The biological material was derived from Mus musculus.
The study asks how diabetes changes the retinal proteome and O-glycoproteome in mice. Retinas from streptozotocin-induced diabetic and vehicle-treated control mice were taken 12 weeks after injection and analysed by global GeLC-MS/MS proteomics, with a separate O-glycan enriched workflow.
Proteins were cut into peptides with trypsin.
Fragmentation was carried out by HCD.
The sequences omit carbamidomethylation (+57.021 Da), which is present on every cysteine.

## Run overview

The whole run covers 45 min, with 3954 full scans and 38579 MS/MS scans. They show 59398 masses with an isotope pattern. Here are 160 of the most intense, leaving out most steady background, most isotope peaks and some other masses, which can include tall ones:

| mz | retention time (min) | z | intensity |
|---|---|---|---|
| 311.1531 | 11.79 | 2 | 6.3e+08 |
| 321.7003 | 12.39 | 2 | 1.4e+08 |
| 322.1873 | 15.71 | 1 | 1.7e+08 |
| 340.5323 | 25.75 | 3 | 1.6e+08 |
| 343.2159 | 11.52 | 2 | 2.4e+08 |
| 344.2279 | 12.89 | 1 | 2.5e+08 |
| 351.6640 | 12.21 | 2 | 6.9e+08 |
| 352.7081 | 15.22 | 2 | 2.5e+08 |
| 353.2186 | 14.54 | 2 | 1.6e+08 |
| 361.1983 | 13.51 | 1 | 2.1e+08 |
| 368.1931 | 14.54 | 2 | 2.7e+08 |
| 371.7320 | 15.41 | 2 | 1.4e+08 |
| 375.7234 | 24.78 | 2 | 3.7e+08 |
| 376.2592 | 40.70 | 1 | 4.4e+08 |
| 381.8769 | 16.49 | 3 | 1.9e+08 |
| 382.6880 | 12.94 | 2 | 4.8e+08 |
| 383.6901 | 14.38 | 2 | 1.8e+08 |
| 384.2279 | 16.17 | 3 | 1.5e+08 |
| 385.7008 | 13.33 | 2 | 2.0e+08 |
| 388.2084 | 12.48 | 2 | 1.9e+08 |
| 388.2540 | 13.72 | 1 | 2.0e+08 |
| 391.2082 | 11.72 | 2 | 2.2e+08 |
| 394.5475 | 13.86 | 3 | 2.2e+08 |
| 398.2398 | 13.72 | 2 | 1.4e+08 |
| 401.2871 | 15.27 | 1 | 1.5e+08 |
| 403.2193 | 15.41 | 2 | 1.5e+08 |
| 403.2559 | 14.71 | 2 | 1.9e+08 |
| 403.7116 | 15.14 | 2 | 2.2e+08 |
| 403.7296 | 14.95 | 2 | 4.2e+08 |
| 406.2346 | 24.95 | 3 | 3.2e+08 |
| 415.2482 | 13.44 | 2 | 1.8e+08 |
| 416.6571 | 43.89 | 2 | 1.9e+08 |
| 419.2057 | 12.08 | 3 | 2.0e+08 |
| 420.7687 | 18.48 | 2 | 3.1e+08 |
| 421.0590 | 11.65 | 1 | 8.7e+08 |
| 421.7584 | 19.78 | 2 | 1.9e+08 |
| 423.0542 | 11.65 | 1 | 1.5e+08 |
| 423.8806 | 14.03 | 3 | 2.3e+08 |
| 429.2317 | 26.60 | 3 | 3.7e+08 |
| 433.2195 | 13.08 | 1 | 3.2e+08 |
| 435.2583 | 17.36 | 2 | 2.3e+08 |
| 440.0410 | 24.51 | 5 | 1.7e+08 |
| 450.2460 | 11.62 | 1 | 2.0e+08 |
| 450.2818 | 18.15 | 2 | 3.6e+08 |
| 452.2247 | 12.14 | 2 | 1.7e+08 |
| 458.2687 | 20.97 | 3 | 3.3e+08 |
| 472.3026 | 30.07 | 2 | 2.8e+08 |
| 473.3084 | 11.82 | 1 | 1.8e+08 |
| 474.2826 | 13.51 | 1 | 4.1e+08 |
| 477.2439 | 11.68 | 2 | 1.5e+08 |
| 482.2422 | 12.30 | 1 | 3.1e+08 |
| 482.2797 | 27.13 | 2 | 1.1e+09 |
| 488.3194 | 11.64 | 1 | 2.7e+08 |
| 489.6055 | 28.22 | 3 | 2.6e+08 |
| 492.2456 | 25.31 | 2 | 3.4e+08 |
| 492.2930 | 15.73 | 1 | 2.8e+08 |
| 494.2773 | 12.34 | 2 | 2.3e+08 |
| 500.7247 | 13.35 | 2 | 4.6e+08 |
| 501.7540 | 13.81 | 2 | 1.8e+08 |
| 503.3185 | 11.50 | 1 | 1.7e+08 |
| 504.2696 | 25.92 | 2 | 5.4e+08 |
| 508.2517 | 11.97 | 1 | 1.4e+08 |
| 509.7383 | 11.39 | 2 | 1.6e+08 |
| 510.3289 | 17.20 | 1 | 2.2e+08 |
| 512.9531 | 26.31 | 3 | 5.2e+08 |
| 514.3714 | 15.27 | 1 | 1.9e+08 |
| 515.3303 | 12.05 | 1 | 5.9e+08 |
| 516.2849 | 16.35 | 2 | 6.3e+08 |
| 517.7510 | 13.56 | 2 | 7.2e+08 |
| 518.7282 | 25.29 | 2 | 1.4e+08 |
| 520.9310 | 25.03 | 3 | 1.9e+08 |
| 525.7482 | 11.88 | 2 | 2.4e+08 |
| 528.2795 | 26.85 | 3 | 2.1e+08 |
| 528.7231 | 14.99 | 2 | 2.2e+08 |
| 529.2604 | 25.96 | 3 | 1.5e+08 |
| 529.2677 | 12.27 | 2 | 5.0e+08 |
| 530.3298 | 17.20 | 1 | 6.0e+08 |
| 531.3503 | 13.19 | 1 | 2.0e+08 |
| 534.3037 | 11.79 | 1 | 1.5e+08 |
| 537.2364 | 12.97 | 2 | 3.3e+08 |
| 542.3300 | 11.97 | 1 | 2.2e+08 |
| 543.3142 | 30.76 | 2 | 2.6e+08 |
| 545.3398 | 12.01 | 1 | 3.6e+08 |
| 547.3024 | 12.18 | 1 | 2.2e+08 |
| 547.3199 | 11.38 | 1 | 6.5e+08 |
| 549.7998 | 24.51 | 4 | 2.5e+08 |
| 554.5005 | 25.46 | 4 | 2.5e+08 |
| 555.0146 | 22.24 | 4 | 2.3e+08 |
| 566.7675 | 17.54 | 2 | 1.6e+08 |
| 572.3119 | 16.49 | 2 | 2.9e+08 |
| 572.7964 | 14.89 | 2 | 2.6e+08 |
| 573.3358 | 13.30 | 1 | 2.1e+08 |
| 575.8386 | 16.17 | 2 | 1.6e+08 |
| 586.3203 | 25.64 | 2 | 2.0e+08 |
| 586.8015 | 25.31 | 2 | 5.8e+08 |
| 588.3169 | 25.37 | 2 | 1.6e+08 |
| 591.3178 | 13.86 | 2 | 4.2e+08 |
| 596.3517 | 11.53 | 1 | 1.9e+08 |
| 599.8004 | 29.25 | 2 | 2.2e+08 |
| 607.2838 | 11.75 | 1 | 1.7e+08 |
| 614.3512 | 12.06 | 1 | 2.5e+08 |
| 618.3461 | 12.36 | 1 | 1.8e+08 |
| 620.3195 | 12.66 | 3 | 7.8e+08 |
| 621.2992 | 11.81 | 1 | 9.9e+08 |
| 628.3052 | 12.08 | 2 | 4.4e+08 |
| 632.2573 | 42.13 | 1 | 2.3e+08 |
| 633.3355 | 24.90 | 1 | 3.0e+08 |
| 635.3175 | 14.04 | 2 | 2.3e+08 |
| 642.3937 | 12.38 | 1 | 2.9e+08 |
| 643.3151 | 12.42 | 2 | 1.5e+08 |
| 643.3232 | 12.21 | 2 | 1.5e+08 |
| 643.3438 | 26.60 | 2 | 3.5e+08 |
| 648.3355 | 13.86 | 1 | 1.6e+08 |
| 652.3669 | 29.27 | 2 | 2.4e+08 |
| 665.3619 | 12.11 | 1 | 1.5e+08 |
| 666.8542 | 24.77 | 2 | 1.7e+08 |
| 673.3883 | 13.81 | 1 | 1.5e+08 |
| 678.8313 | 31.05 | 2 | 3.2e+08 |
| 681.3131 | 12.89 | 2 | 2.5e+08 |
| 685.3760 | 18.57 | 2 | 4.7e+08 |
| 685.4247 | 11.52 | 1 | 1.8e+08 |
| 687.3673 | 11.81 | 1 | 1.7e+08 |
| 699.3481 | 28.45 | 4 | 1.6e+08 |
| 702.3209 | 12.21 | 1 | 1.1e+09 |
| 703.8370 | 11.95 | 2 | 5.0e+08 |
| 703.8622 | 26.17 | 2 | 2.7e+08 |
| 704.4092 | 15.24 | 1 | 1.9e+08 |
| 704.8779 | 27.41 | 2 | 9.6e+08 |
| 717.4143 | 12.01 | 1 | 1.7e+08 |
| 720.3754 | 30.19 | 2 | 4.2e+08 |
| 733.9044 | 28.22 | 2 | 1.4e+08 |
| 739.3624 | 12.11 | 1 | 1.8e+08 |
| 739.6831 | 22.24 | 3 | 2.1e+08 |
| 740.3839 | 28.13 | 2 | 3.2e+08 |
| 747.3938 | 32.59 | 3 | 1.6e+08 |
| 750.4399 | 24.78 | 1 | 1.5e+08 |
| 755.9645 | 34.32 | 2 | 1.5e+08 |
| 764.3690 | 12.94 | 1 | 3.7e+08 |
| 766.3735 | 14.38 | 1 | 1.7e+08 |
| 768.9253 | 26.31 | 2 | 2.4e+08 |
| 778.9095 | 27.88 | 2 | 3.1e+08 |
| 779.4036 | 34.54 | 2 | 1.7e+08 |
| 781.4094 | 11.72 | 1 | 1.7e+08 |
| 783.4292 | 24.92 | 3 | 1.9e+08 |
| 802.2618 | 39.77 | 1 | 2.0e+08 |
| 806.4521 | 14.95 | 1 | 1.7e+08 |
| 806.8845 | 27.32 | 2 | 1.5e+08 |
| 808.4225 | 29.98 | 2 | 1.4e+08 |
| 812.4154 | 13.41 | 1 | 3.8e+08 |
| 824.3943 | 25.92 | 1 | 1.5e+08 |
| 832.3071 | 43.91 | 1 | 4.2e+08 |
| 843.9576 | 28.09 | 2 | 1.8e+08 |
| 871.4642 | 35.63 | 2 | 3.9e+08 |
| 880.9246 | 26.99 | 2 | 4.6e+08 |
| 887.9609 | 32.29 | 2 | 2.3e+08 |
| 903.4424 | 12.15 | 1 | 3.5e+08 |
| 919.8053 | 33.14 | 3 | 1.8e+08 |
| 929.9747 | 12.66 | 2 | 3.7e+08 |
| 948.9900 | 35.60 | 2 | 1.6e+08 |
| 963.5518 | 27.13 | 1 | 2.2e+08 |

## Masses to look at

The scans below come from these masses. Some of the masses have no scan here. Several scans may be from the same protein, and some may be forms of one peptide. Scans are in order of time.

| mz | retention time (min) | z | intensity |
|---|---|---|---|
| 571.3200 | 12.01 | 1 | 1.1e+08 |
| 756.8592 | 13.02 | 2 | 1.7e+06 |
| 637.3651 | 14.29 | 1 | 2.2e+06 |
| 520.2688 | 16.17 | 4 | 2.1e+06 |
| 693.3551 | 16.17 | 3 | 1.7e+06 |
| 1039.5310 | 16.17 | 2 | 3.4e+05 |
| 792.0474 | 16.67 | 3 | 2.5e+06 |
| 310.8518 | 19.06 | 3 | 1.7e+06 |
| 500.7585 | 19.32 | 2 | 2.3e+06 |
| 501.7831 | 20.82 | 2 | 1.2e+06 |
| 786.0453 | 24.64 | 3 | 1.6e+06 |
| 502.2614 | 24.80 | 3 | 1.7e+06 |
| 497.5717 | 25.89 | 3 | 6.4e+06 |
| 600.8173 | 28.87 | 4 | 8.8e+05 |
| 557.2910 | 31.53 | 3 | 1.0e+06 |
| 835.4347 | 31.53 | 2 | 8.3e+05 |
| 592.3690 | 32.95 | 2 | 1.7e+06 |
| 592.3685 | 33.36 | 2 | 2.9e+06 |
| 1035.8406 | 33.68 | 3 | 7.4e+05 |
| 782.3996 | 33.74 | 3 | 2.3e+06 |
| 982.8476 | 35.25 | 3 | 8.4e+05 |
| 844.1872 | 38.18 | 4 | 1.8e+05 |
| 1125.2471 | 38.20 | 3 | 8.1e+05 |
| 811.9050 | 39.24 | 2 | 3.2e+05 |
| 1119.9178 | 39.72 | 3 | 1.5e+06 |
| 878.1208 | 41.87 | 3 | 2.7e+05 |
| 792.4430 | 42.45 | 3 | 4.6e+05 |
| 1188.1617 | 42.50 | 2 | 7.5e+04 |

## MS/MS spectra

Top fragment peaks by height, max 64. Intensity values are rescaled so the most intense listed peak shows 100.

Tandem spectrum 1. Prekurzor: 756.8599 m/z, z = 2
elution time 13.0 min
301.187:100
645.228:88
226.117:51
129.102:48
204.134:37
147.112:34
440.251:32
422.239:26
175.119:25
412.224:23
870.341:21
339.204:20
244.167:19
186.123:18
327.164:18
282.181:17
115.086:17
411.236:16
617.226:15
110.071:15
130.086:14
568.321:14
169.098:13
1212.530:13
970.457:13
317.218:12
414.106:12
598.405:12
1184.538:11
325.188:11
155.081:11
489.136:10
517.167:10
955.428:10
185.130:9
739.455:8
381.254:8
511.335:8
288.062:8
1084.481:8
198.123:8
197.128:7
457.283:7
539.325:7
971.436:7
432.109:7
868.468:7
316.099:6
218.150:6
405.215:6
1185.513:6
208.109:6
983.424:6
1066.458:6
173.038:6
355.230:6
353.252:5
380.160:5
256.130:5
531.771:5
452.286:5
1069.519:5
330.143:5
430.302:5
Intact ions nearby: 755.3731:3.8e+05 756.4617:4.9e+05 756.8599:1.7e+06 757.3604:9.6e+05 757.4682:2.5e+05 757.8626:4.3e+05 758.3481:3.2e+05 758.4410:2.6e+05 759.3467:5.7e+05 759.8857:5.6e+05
Likeliest peptide: M[+15.9949]AD[-18.0106]SGGQPQLTQPGK
Est. probability: 0.80
Runners-up: M[+15.9949]ADS[-18.0106]GGQPQLTQPGK (0.05)
Source protein: Protein NDRG2 (Ndrg2, Q9QYG0)
Fragment ions, taking the likeliest candidate:
y1-H2O	129.102
y1-NH3	130.086
y1	147.112
b2-CH4SO	155.081
y2-H2O	186.123
y2	204.134
y3	301.187
b3	316.099
int TQP	327.164
int SGGQ	330.143
int PQL	339.204
y4-H2O	411.236
int PQLT	440.251
b6	517.167
b7	645.228
b9	870.341
a10	955.428
b10	983.424
b11-H2O	1066.458
b11	1084.481
a12	1184.538
b12	1212.530

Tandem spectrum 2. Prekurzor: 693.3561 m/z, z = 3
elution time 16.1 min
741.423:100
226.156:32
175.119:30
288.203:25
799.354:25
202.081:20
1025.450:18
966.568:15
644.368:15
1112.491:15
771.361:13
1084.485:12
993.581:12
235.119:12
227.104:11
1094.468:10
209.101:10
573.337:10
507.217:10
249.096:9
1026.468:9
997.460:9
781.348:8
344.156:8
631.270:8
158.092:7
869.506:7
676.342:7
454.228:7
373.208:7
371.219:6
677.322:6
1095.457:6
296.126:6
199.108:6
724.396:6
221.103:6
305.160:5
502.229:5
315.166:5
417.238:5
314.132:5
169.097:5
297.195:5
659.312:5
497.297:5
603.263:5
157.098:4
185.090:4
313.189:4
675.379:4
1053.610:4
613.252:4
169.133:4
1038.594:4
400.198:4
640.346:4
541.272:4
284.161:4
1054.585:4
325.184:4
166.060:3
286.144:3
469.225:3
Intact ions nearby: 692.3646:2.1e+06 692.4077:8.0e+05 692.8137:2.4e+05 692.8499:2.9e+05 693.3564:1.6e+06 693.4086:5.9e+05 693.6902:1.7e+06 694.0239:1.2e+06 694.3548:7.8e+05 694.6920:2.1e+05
Likeliest peptide: EESREPAPESPKPAGVEIR
Est. probability: 0.99
Runners-up: nothing close
Source protein: Dihydropyrimidinase-like 3 (Dpysl3, E9PWE8)
Fragment ions:
int GV	157.098
y1-NH3	158.092
int PA	169.097
y1	175.119
int SP	185.090
int EP-CO	199.108
int PK	226.156
int EP	227.104
y2	288.203
int SPK	313.189
int PES	314.132
int PAGV	325.184
y7^2	371.219
y3	417.238
int PAGVE	454.228
b4	502.229
y5	573.337
b5-H2O	613.252
b5	631.270
y12^2	640.346
y6	644.368
y14^2	724.396
y7	741.423
a7	771.361
b7-H2O	781.348
b7	799.354
y8	869.506
y9	966.568
a9	997.460
b9	1025.450
y10	1053.610
a10	1084.485
b10-H2O	1094.468
b10-NH3	1095.457
b10	1112.491

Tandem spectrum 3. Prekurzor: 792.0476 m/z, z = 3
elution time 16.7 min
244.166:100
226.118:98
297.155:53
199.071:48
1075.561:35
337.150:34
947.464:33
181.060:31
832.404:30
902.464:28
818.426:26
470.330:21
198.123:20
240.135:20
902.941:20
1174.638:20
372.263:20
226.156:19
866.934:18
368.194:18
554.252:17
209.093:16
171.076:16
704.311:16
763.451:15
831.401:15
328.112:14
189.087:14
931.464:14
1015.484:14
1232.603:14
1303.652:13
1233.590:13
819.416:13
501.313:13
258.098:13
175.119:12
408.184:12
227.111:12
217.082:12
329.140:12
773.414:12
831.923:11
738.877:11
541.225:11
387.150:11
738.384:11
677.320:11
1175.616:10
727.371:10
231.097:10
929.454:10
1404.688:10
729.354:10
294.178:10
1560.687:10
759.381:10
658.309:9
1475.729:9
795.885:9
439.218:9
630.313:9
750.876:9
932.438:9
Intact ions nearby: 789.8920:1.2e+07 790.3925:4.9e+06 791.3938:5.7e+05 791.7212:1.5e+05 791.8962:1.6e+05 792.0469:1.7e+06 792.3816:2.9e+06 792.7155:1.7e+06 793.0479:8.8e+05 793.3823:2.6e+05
Likeliest peptide: ESEPQAAADATEVKESTEEKPK
Est. probability: 0.99
Runners-up: nothing close
Source protein: Brain acid soluble protein 1 (Basp1, Q91XV3)
Fragment ions:
a2	189.087
b2-H2O	199.071
b2	217.082
y2-H2O	226.156
y2	244.166
int PQA	297.155
b3-H2O	328.112
int PQAA	368.194
y3	372.263
y4	501.313
y13^2	738.384
y14^2	795.885
y7	818.426
y15^2	831.401
y16^2	866.934
y17^2	902.464
y8-H2O	929.454
y8	947.464
y9	1075.561
y10	1174.638
y11	1303.652

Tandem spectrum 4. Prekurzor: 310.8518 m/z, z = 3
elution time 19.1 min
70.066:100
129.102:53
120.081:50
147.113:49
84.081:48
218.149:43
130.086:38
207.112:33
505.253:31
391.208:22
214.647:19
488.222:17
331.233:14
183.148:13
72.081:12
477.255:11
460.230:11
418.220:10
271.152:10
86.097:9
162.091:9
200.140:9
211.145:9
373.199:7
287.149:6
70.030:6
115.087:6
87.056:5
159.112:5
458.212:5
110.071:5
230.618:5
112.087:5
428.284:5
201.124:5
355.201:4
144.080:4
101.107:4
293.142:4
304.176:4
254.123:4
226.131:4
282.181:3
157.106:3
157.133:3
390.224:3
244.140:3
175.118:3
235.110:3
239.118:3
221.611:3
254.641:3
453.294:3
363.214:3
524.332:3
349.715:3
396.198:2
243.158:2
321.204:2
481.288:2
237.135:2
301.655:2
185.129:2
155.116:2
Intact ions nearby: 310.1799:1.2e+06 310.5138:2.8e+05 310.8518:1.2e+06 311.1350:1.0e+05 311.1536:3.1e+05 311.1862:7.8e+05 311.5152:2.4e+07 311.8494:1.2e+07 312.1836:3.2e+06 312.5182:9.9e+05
Likeliest peptide: KKMDIPAK
Est. probability: 0.55
Runners-up: KKMDPIAK (0.10)
Source protein: RNA-binding protein Ro60 (RO60, O08848), if the peptide is right
Fragment ions, taking the likeliest candidate:
Imm-P	70.066
Imm-K-NH3	84.081
Imm-L/I	86.097
a1	101.107
b2^2	129.102
y1-NH3	130.086
y1	147.113
int IP-CO	183.148
y2-H2O	200.140
y2-NH3	201.124
int IP	211.145
y4^2	214.647
y2	218.149
int IPA	282.181
y4	428.284

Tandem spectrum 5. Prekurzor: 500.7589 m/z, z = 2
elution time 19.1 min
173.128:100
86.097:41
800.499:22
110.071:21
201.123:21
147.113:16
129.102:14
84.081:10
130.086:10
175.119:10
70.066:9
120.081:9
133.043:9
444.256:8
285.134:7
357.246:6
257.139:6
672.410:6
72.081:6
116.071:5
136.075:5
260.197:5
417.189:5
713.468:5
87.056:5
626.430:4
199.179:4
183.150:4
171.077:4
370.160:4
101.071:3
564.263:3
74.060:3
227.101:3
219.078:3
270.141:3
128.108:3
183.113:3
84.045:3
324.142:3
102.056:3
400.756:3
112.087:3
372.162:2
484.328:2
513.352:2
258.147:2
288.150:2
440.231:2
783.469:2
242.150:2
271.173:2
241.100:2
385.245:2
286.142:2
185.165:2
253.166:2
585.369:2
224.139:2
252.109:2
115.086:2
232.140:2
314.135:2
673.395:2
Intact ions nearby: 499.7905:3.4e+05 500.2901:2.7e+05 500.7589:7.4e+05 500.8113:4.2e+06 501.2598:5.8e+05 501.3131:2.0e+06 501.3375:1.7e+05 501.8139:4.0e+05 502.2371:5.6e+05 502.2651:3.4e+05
Likeliest peptide: no peptide assigned

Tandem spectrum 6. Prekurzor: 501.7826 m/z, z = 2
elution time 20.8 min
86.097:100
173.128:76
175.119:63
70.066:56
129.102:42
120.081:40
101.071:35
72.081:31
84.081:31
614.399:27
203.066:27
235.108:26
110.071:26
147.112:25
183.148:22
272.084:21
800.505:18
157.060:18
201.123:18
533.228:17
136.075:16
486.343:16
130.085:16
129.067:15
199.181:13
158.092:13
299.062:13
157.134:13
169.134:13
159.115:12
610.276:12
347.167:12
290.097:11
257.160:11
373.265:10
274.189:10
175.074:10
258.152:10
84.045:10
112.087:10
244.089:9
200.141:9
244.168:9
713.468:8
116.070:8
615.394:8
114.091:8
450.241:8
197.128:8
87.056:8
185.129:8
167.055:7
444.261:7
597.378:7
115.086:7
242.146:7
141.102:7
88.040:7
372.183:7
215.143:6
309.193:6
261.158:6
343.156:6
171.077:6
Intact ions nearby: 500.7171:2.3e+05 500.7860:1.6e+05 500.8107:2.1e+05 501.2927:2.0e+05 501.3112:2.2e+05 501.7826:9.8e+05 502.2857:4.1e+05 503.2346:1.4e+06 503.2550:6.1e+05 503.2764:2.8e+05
Likeliest peptide: SDSVQLVVR
Est. probability: 0.99
Runners-up: nothing close
Source protein: Arrestin-C (Arr3, Q9EQP6)
Fragment ions:
Imm-V	72.081
Imm-Q-NH3	84.045
Imm-L/I	86.097
Imm-D	88.040
Imm-Q	101.071
Imm-R-NH3	112.087
y1-NH3	158.092
a2	175.074
y1	175.119
b2	203.066
y2-NH3	257.160
b3-H2O	272.084
y2	274.189
b3	290.097
y4	486.343
y5-NH3	597.378
y5	614.399
y6	713.468
y7	800.505

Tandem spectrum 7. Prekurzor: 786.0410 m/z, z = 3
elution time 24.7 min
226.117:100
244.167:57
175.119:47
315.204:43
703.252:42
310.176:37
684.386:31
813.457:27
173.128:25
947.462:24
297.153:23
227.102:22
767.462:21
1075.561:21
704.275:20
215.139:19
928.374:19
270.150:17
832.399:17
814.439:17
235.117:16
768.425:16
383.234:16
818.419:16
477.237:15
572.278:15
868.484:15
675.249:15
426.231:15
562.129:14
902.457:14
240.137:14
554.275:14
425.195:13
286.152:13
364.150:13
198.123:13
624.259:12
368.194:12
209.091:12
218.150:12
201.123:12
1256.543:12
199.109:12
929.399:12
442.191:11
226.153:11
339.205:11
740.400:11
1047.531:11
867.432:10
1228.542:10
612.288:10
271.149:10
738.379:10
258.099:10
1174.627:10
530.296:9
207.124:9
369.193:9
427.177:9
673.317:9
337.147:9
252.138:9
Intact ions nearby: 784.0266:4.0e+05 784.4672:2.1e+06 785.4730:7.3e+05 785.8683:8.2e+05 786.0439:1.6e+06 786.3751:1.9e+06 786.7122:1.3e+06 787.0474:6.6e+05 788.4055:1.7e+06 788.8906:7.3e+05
Likeliest peptide: unknown

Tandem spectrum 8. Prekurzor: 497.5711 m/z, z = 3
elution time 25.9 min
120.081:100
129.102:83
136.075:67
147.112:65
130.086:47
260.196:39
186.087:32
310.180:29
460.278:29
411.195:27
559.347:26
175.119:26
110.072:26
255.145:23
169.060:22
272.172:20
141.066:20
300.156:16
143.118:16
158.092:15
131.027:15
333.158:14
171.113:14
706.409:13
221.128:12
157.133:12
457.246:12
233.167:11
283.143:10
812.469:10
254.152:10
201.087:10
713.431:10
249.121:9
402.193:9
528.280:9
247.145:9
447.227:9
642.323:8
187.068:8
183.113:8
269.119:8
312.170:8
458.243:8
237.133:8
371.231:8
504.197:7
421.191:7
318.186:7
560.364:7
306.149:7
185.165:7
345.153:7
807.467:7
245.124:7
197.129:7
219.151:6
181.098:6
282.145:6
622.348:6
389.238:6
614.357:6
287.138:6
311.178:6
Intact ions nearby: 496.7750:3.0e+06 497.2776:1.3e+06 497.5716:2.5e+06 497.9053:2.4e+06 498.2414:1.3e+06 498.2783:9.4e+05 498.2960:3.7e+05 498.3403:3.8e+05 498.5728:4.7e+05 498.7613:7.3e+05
Likeliest peptide: M[+15.9949]YKEE[-18.0106]GLNAFYK
Est. probability: 0.20
Runners-up: M[+15.9949]YKE[-18.0106]EGLNAFYK (0.20)
Source protein: Solute carrier family 25 member 3 (Slc25a3, Q8VEM8), if the peptide is right
Fragment ions, taking the likeliest candidate:
Imm-F	120.081
y1-H2O	129.102
y1-NH3	130.086
Imm-Y	136.075
y1	147.112
int E[-18.0106]GL	282.145
y2	310.180
int NAF	333.158
b3-H2O	421.191
y3	457.246
y4	528.280
y5	642.323

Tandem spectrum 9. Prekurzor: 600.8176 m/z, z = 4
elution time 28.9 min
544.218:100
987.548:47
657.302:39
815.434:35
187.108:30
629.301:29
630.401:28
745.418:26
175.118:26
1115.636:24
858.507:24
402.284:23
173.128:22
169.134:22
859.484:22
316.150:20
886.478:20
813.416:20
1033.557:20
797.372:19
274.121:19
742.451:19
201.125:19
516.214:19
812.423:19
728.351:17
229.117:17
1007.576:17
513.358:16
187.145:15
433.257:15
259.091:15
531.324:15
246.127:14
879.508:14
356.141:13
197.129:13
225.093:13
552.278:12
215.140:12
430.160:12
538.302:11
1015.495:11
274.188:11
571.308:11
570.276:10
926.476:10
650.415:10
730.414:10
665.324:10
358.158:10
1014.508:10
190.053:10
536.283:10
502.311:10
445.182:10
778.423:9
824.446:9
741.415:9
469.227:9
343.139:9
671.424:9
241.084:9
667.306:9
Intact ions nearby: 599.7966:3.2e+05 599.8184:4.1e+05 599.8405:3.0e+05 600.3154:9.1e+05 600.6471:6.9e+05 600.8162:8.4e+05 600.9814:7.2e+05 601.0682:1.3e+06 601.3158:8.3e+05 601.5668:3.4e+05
Likeliest peptide: M[+15.9949]VNS[-18.0106]NLASVEELKEIDVEVRK
Est. probability: 0.55
Runners-up: M[+15.9949]VNSNLAS[-18.0106]VEELKEIDVEVRK (0.10); M[+15.9949]VNSNLASVE[-18.0106]ELKEIDVEVRK (0.10); M[+15.9949]VNSNLASVEE[-18.0106]LKEIDVEVRK (0.10)
Source protein: Pyruvate dehydrogenase E1 component subunit alpha, somatic form, mitochondrial (Pdha1, P35486), if the peptide is right
Fragment ions, taking the likeliest candidate:
int SVE	316.150
b3-H2O	343.139
int VEE	358.158
y3	402.284
y4	531.324
b5	544.218
y5	630.401
b6	657.302
b7	728.351
y6	745.418
b8-H2O	797.372
y7	858.507
b17-H2O^2	926.476
y8	987.548
y9	1115.636

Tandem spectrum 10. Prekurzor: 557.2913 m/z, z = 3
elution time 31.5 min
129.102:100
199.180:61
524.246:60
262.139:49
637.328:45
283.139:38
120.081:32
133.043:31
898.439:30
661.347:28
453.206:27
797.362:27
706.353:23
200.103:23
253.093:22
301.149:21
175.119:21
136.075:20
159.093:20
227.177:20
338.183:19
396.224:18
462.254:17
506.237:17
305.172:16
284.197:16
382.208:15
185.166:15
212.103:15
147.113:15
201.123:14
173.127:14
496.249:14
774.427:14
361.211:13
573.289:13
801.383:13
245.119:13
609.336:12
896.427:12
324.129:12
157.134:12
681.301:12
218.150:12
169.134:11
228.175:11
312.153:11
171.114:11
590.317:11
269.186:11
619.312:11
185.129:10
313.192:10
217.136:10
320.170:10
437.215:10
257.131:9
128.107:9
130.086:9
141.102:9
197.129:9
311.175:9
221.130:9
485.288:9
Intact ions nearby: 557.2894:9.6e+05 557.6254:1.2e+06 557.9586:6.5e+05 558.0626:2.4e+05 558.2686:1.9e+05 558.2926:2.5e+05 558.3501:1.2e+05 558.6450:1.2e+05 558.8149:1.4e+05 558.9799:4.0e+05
Likeliest peptide: SLHDALCVLAQTVKD
Est. probability: 0.99
Runners-up: nothing close
Source protein: T-complex protein 1 subunit beta (Cct2, P80314)
Fragment ions:
Imm-C(cam)	133.043
a2	173.127
b2	201.123
y2	262.139
int AQT-H2O	283.139
int VLA	284.197
int AQT	301.149
b3-H2O	320.170
int HDA	324.129
b3	338.183
y3	361.211
int LHDA	437.215
b4	453.206
y4	462.254
b9-H2O^2	496.249
b5-H2O	506.237
b5	524.246
y5-NH3	573.289
y5	590.317
y11^2	609.336
b6-H2O	619.312
b6	637.328
y6	661.347
y7	774.427
b7	797.362
b8	896.427

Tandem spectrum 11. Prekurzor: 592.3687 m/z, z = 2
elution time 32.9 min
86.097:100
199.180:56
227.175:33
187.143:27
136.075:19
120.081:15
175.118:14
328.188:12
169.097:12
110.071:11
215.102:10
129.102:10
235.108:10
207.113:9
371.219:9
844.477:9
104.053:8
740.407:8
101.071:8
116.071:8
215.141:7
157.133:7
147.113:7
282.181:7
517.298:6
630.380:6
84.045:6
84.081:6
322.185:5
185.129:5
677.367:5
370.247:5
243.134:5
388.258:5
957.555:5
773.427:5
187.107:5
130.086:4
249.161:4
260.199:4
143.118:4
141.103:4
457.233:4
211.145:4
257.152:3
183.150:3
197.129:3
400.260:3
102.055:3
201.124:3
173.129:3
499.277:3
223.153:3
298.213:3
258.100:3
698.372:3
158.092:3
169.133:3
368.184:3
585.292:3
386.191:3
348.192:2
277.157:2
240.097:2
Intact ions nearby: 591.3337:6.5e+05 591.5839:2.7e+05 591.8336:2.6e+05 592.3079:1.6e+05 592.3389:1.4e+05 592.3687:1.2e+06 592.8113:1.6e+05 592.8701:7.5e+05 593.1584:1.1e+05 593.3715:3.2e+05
Likeliest peptide: ILLAE[+14.0157]LEQLK
Est. probability: 0.90
Runners-up: nothing close
Source protein: Vimentin (Vim, P20152)
Fragment ions:
Imm-E-H2O	84.045
Imm-K-NH3	84.081
Imm-L/I	86.097
Imm-Q	101.071
Imm-E	102.055
y1-H2O	129.102
y1-NH3	130.086
y1	147.113
int LA-CO	157.133
int LA	185.129
int AE[+14.0157]-CO	187.107
a2	199.180
int AE[+14.0157]	215.102
int LE-CO	215.141
b2	227.175
int LE	243.134
y2	260.199
int LLA	298.213
int LAE[+14.0157]	328.188
int E[+14.0157]LE-H2O	368.184
y3-H2O	370.247
int E[+14.0157]LE	386.191
y3	388.258
y4	517.298
y5	630.380
y7	844.477
y8	957.555

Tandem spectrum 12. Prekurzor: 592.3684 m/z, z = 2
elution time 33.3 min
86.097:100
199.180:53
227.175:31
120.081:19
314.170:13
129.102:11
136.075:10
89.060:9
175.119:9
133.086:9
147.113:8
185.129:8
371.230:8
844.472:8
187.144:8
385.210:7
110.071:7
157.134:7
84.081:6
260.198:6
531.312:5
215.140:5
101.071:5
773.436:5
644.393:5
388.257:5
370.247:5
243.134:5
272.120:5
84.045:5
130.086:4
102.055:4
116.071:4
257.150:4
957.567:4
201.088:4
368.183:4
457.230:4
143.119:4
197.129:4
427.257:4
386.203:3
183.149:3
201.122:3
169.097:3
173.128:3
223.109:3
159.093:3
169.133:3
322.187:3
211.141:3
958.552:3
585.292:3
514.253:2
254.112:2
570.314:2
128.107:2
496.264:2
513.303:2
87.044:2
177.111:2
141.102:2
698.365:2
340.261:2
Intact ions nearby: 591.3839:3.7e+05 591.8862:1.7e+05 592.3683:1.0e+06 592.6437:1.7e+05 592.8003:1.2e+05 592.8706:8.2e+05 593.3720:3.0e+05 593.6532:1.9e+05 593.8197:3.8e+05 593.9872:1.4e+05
Same precursor as scan 11 and at about the same time. A modification may sit on another residue here, which would move the fragments between the two sites. Recurring here: scan 11's b2, y1, y2, y3, y7 and y8.
Likeliest peptide: ILLAELE[+14.0157]QLK
Est. probability: 0.90
Runners-up: nothing close
Source protein: Vimentin (Vim, P20152)
Fragment ions:
Imm-E-H2O	84.045
Imm-K-NH3	84.081
Imm-L/I	86.097
Imm-Q	101.071
Imm-E	102.055
y1-H2O	129.102
y1-NH3	130.086
y1	147.113
int LA-CO	157.134
int LA	185.129
a2	199.180
int AE	201.088
int EL-CO	215.140
b2	227.175
int EL	243.134
int LE[+14.0157]	257.150
y2	260.198
int LAE	314.170
b3	340.261
y3-H2O	370.247
y3-NH3	371.230
int LE[+14.0157]Q	385.210
y3	388.257
int LLAE	427.257
int AELE[+14.0157]	457.230
y4-H2O	513.303
int ELE[+14.0157]Q	514.253
y4	531.312
y5	644.393
y6	773.436
y7	844.472
y8	957.567

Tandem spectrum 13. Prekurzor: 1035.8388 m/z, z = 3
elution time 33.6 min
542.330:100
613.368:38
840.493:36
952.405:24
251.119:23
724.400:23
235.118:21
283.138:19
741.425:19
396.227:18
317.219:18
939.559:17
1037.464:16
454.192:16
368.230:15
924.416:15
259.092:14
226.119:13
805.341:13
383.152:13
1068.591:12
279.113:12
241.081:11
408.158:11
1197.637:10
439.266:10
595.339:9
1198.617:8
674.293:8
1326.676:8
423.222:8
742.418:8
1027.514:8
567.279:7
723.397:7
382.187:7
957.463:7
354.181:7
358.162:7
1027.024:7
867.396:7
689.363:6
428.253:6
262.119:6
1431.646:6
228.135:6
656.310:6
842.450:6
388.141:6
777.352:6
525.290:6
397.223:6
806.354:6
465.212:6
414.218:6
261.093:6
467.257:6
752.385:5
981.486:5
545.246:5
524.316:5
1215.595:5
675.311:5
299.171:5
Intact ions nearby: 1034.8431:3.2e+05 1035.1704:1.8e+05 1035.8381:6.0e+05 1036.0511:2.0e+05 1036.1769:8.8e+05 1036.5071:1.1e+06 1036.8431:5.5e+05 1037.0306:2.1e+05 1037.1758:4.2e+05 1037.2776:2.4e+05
Likeliest peptide: FMEYPHFPPLSTFGGAEEEVVQAPQGIK
Est. probability: 0.90
Runners-up: nothing close
Source protein: LBH domain containing 1 (Lbhd1, A0A087WPA0)
Fragment ions:
int PQ	226.119
int VQ	228.135
int PH	235.118
int EE-H2O	241.081
a2	251.119
int EE	259.092
int FGG	262.119
b2	279.113
int PQG	283.138
int VQA	299.171
y3	317.219
int EEV	358.162
int PHF	382.187
int VQAP	396.227
b3	408.158
y4-NH3	428.253
y5	542.330
int YPHF	545.246
y6	613.368
y7-NH3	724.400
y7	741.425
b6	805.341
y8	840.493
y9	939.559
b7	952.405
y10	1068.591
y11	1197.637
y12	1326.676

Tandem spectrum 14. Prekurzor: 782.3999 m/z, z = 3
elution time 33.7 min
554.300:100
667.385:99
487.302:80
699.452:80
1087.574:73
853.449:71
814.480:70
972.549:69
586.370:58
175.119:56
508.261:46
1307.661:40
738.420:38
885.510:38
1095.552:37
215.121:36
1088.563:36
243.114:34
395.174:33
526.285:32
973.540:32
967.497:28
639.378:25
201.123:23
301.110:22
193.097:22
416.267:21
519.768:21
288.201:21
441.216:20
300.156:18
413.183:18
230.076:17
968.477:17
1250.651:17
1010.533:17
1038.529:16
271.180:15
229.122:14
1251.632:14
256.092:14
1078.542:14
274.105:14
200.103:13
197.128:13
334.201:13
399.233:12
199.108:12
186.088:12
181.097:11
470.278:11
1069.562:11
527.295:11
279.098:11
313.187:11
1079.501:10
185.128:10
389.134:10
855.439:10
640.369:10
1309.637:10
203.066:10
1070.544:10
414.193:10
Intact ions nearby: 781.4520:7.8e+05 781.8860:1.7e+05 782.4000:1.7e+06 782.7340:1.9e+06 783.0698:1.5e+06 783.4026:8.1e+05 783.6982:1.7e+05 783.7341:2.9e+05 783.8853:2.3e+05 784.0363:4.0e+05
Likeliest peptide: M[+15.9949]LPT[-18.0106]IIADNAGYDSADLVAQLR
Est. probability: 0.70
Runners-up: M[+15.9949]LPTIIAD[-18.0106]NAGYDSADLVAQLR (0.05)
Source protein: T-complex protein 1 subunit beta (Cct2, P80314), if the peptide is right
Fragment ions, taking the likeliest candidate:
y1	175.119
int PT[-18.0106]	181.097
int IA	185.128
int NA	186.088
b2-CH4SO	197.128
int AQ	200.103
int DS	203.066
int DN	230.076
b2-H2O	243.114
int DSA-H2O	256.092
y2-NH3	271.180
int DSA	274.105
int YD	279.098
y2	288.201
int IAD	300.156
int AQL	313.187
int DSAD	389.134
y3-NH3	399.233
b4	441.216
y4	487.302
b5	554.300
y5	586.370
b6	667.385
y6	699.452
b7	738.420
y7	814.480
b8	853.449
y8	885.510
b9	967.497
y9	972.549
a10	1010.533
b10	1038.529
y10-H2O	1069.562
y10-NH3	1070.544
y10	1087.574
b11	1095.552
y12	1307.661
b13-CH4SO	1309.637

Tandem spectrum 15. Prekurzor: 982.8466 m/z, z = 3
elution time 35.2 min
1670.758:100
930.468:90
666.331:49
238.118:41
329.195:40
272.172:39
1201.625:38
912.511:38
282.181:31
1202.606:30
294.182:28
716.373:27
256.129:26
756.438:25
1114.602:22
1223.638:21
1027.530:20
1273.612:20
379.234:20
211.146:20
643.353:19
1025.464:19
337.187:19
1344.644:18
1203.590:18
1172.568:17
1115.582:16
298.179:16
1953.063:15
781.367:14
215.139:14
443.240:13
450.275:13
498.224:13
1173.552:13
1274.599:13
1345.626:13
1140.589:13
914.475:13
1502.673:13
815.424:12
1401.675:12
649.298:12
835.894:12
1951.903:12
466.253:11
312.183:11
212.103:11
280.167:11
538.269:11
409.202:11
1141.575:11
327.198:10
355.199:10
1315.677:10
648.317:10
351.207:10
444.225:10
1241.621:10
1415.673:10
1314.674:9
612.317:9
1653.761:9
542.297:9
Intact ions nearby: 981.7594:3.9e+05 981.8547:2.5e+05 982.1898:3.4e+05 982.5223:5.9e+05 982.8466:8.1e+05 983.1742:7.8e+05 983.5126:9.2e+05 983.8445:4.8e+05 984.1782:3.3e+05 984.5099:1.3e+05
Likeliest peptide: GPTVLTESPLPALPASAATFLMDQHEPR
Est. probability: 0.90
Runners-up: nothing close
Source protein: BBSome complex member BBS1 (Bbs1, Q3V3N7)
Fragment ions:
b3-H2O	238.118
b3	256.129
y2	272.172
int PTV-H2O	280.167
int LPA	282.181
int PTV	298.179
b4-H2O	337.187
b4	355.199
int PLPA	379.234
b5-H2O	450.275
y4	538.269
y5-H2O	648.317
y5-NH3	649.298
y5	666.331
y6	781.367
y15^2	835.894
y8	1025.464
y9	1172.568
y10	1273.612
y11	1344.644
y12	1415.673
y15-NH3	1653.761
Probably mixed in: YRIPADVDPLTITSSLSSDGVLTVNGPR/3 at m/z 981.85, with y3 329.195, y6 643.353, b6 716.373, y7 756.438, b8 930.468, y12 1201.625

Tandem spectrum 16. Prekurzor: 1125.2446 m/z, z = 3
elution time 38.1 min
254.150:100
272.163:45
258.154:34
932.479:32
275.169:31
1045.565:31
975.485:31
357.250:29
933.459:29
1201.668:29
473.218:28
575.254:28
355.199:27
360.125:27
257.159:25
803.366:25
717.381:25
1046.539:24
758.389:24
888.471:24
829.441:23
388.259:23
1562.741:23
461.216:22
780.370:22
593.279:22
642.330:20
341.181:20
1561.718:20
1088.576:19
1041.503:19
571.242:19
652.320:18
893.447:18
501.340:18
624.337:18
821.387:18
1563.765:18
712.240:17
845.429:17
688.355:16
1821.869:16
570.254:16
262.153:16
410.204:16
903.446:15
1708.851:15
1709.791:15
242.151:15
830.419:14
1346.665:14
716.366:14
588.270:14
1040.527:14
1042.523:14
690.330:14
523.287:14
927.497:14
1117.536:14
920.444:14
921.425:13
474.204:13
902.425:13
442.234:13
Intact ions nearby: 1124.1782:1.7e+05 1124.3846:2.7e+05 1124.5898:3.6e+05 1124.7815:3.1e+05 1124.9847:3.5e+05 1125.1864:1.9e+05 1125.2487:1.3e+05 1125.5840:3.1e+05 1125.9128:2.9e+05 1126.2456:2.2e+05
Likeliest peptide: LTGLTSSIPDM[+15.9949]ILGHLFSQEELSGNSELIQK
Est. probability: 0.90
Runners-up: nothing close
Source protein: Protein NDRG2 (Ndrg2, Q9QYG0)
Fragment ions:
b3-H2O	254.150
y2-H2O	257.159
b3	272.163
y2	275.169
y3	388.259
y4	501.340
y8	888.471
y10	1088.576
y12	1346.665
y15	1708.851

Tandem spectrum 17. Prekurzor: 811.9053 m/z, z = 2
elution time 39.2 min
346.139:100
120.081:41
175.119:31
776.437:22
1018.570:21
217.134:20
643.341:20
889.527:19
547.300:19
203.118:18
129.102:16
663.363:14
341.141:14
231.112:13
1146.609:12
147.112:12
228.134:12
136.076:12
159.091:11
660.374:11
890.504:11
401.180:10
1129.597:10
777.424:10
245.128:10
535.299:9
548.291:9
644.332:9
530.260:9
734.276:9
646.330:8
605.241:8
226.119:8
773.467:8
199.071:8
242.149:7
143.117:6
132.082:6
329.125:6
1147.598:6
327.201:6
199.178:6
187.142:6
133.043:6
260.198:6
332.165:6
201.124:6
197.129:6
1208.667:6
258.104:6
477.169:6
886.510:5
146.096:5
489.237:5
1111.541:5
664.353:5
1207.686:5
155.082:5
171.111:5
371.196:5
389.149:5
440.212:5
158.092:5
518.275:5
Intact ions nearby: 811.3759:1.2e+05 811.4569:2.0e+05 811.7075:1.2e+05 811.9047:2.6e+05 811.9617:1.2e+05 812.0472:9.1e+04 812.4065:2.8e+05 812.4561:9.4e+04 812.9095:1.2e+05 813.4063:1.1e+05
Likeliest peptide: [+26.0157]-FGDMQEIIQNFVR
Est. probability: 0.85
Runners-up: nothing close
Source protein: Protein NDRG2 (Ndrg2, Q9QYG0)
Fragment ions:
Imm-F	120.081
a1	146.096
y1-NH3	158.092
y1	175.119
a2	203.118
b2	231.112
int IQ	242.149
b3	346.139
int MQE	389.149
y4-NH3	518.275
y4	535.299
b5	605.241
y5-NH3	646.330
y5	663.363
b6	734.276
y6	776.437
y7	889.527
y8	1018.570
y9-NH3	1129.597
y9	1146.609

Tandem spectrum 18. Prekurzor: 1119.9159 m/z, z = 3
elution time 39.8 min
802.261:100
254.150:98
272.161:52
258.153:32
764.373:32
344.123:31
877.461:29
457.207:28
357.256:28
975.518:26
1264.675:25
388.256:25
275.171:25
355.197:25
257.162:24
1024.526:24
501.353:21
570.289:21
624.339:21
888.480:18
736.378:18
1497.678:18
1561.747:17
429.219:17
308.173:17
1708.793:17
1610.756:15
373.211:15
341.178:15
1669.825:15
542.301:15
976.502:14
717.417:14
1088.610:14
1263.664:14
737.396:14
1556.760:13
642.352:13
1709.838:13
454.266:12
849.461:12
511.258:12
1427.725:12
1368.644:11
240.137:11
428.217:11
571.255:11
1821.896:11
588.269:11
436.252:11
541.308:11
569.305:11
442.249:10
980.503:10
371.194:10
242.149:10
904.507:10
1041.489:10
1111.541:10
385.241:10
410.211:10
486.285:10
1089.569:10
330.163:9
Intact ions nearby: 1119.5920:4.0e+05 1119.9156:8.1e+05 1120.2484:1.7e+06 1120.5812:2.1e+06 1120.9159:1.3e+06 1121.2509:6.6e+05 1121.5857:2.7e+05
Relative to scan 16, the neutral mass is about 15.99 Da lighter. Shared peaks include that scan's b3, y2, y3 and y8.
Likeliest peptide: LTGLTSSIPDMILGHLFSQEELSGNSELIQK
Est. probability: 0.90
Runners-up: nothing close
Source protein: Protein NDRG2 (Ndrg2, Q9QYG0)
Fragment ions:
b3-H2O	254.150
y2-H2O	257.162
b3	272.161
y2	275.171
int LGH	308.173
int TGLT	373.211
b4	385.241
y3	388.256
b5	486.285
b7-H2O	642.352
y6	717.417
y8	888.480
y9	975.518
y10	1088.610
y26-H2O^2	1427.725
y14	1561.747
y16	1821.896

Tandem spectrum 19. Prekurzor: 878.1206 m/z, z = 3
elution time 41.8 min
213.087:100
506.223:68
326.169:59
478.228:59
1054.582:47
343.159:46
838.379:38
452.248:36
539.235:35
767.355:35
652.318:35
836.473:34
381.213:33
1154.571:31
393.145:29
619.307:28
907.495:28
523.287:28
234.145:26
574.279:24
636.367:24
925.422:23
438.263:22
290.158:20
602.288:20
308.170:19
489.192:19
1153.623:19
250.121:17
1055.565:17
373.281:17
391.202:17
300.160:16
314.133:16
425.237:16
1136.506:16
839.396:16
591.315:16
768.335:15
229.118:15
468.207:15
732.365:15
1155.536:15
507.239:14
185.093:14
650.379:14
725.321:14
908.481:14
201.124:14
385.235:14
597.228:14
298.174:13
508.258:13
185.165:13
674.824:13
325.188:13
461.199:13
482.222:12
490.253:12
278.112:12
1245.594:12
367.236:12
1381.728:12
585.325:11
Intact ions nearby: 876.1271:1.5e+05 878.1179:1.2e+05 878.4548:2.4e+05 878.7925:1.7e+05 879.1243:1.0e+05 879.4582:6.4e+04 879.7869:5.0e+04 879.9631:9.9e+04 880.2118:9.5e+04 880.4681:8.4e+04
Likeliest peptide: GIHCAIDASQTPDIVFASILAAFSK
Est. probability: 0.99
Runners-up: nothing close
Source protein: Adenylate kinase 2, mitochondrial (Ak2, Q9WTP6)
Fragment ions:
y2	234.145
b3-H2O	290.158
b3	308.170
int TPD	314.133
int PDI	326.169
y3	381.213
int PDIV	425.237
y4	452.248
b4	468.207
y5	523.287
b5	539.235
y6	636.367
b6	652.318
b7	767.355
y8	836.473
b8	838.379
b9	925.422
y10	1054.582
b11-H2O	1136.506
y22-NH3^2	1154.571

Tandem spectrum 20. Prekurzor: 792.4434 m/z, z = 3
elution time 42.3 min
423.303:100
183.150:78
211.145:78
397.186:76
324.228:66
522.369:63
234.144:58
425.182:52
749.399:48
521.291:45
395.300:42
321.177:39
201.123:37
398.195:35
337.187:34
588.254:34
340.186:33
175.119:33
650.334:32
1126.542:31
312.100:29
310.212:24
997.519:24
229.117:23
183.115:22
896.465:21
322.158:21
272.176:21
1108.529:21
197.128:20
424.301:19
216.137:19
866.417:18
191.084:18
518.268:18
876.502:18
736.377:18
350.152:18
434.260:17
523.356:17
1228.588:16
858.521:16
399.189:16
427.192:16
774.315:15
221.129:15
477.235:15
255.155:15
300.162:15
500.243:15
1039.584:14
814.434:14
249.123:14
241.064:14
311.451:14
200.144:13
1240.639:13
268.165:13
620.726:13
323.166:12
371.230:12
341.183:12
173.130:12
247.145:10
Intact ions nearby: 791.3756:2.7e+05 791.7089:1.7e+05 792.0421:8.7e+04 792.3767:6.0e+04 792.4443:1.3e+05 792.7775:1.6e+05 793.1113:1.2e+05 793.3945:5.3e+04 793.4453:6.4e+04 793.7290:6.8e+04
Likeliest peptide: VPLLVPGLSYPLETFVESLSSK
Est. probability: 0.99
Runners-up: nothing close
Source protein: BBSome complex member BBS1 (Bbs1, Q3V3N7)
Fragment ions:
b2	197.128
y2-H2O	216.137
y2	234.144
int PGL	268.165
b3	310.212
y3	321.177
int PLL	324.228
int PLE	340.186
y4	434.260
int ETFV	477.235
y5	521.291
b5	522.369
y6	650.334
y7	749.399
y8	896.465
y9	997.519

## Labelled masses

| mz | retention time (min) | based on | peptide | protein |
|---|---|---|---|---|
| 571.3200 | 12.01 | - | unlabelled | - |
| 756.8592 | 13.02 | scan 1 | M[+15.9949]AD[-18.0106]SGGQPQLTQPGK (site uncertain) | Ndrg2 |
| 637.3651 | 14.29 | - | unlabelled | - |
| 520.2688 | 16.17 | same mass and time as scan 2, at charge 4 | EESREPAPESPKPAGVEIR | Dpysl3 |
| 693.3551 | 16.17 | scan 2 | EESREPAPESPKPAGVEIR | Dpysl3 |
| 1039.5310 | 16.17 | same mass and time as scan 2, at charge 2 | EESREPAPESPKPAGVEIR | Dpysl3 |
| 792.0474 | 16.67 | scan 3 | ESEPQAAADATEVKESTEEKPK | Basp1 |
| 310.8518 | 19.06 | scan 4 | KKMDIPAK (uncertain) | RO60, if the peptide is right |
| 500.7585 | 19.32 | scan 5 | unlabelled | - |
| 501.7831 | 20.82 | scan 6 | SDSVQLVVR | Arr3 |
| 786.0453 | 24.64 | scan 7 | unlabelled | - |
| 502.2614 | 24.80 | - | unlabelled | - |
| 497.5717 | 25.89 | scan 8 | M[+15.9949]YKEE[-18.0106]GLNAFYK (only a guess) | Slc25a3, if the peptide is right |
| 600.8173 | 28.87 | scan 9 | M[+15.9949]VNS[-18.0106]NLASVEELKEIDVEVRK (uncertain) | Pdha1, if the peptide is right |
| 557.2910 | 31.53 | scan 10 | SLHDALCVLAQTVKD | Cct2 |
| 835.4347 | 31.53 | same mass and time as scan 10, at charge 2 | SLHDALCVLAQTVKD | Cct2 |
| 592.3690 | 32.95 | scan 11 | ILLAE[+14.0157]LEQLK | Vim |
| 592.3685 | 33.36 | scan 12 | ILLAELE[+14.0157]QLK | Vim |
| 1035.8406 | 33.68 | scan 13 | FMEYPHFPPLSTFGGAEEEVVQAPQGIK | Lbhd1 |
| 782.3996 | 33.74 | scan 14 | M[+15.9949]LPT[-18.0106]IIADNAGYDSADLVAQLR (uncertain) | Cct2, if the peptide is right |
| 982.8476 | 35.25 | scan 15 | GPTVLTESPLPALPASAATFLMDQHEPR | Bbs1 |
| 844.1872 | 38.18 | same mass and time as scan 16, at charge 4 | LTGLTSSIPDM[+15.9949]ILGHLFSQEELSGNSELIQK | Ndrg2 |
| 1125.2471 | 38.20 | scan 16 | LTGLTSSIPDM[+15.9949]ILGHLFSQEELSGNSELIQK | Ndrg2 |
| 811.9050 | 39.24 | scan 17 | [+26.0157]-FGDMQEIIQNFVR | Ndrg2 |
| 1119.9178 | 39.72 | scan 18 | LTGLTSSIPDMILGHLFSQEELSGNSELIQK | Ndrg2 |
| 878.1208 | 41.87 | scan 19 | GIHCAIDASQTPDIVFASILAAFSK | Ak2 |
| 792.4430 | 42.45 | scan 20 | VPLLVPGLSYPLETFVESLSSK | Bbs1 |
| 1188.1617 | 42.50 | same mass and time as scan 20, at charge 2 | VPLLVPGLSYPLETFVESLSSK | Bbs1 |

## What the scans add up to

- Scans 1, 16, 17 and 18: 3 peptides of Protein NDRG2 (Ndrg2, Q9QYG0). These scans cover residues 85-97, 186-216 and 288-302 of its 371 residues.
- Scans 15 and 20: 2 peptides of BBSome complex member BBS1 (Bbs1, Q3V3N7). These scans cover residues 73-100 and 537-558 of its 593 residues.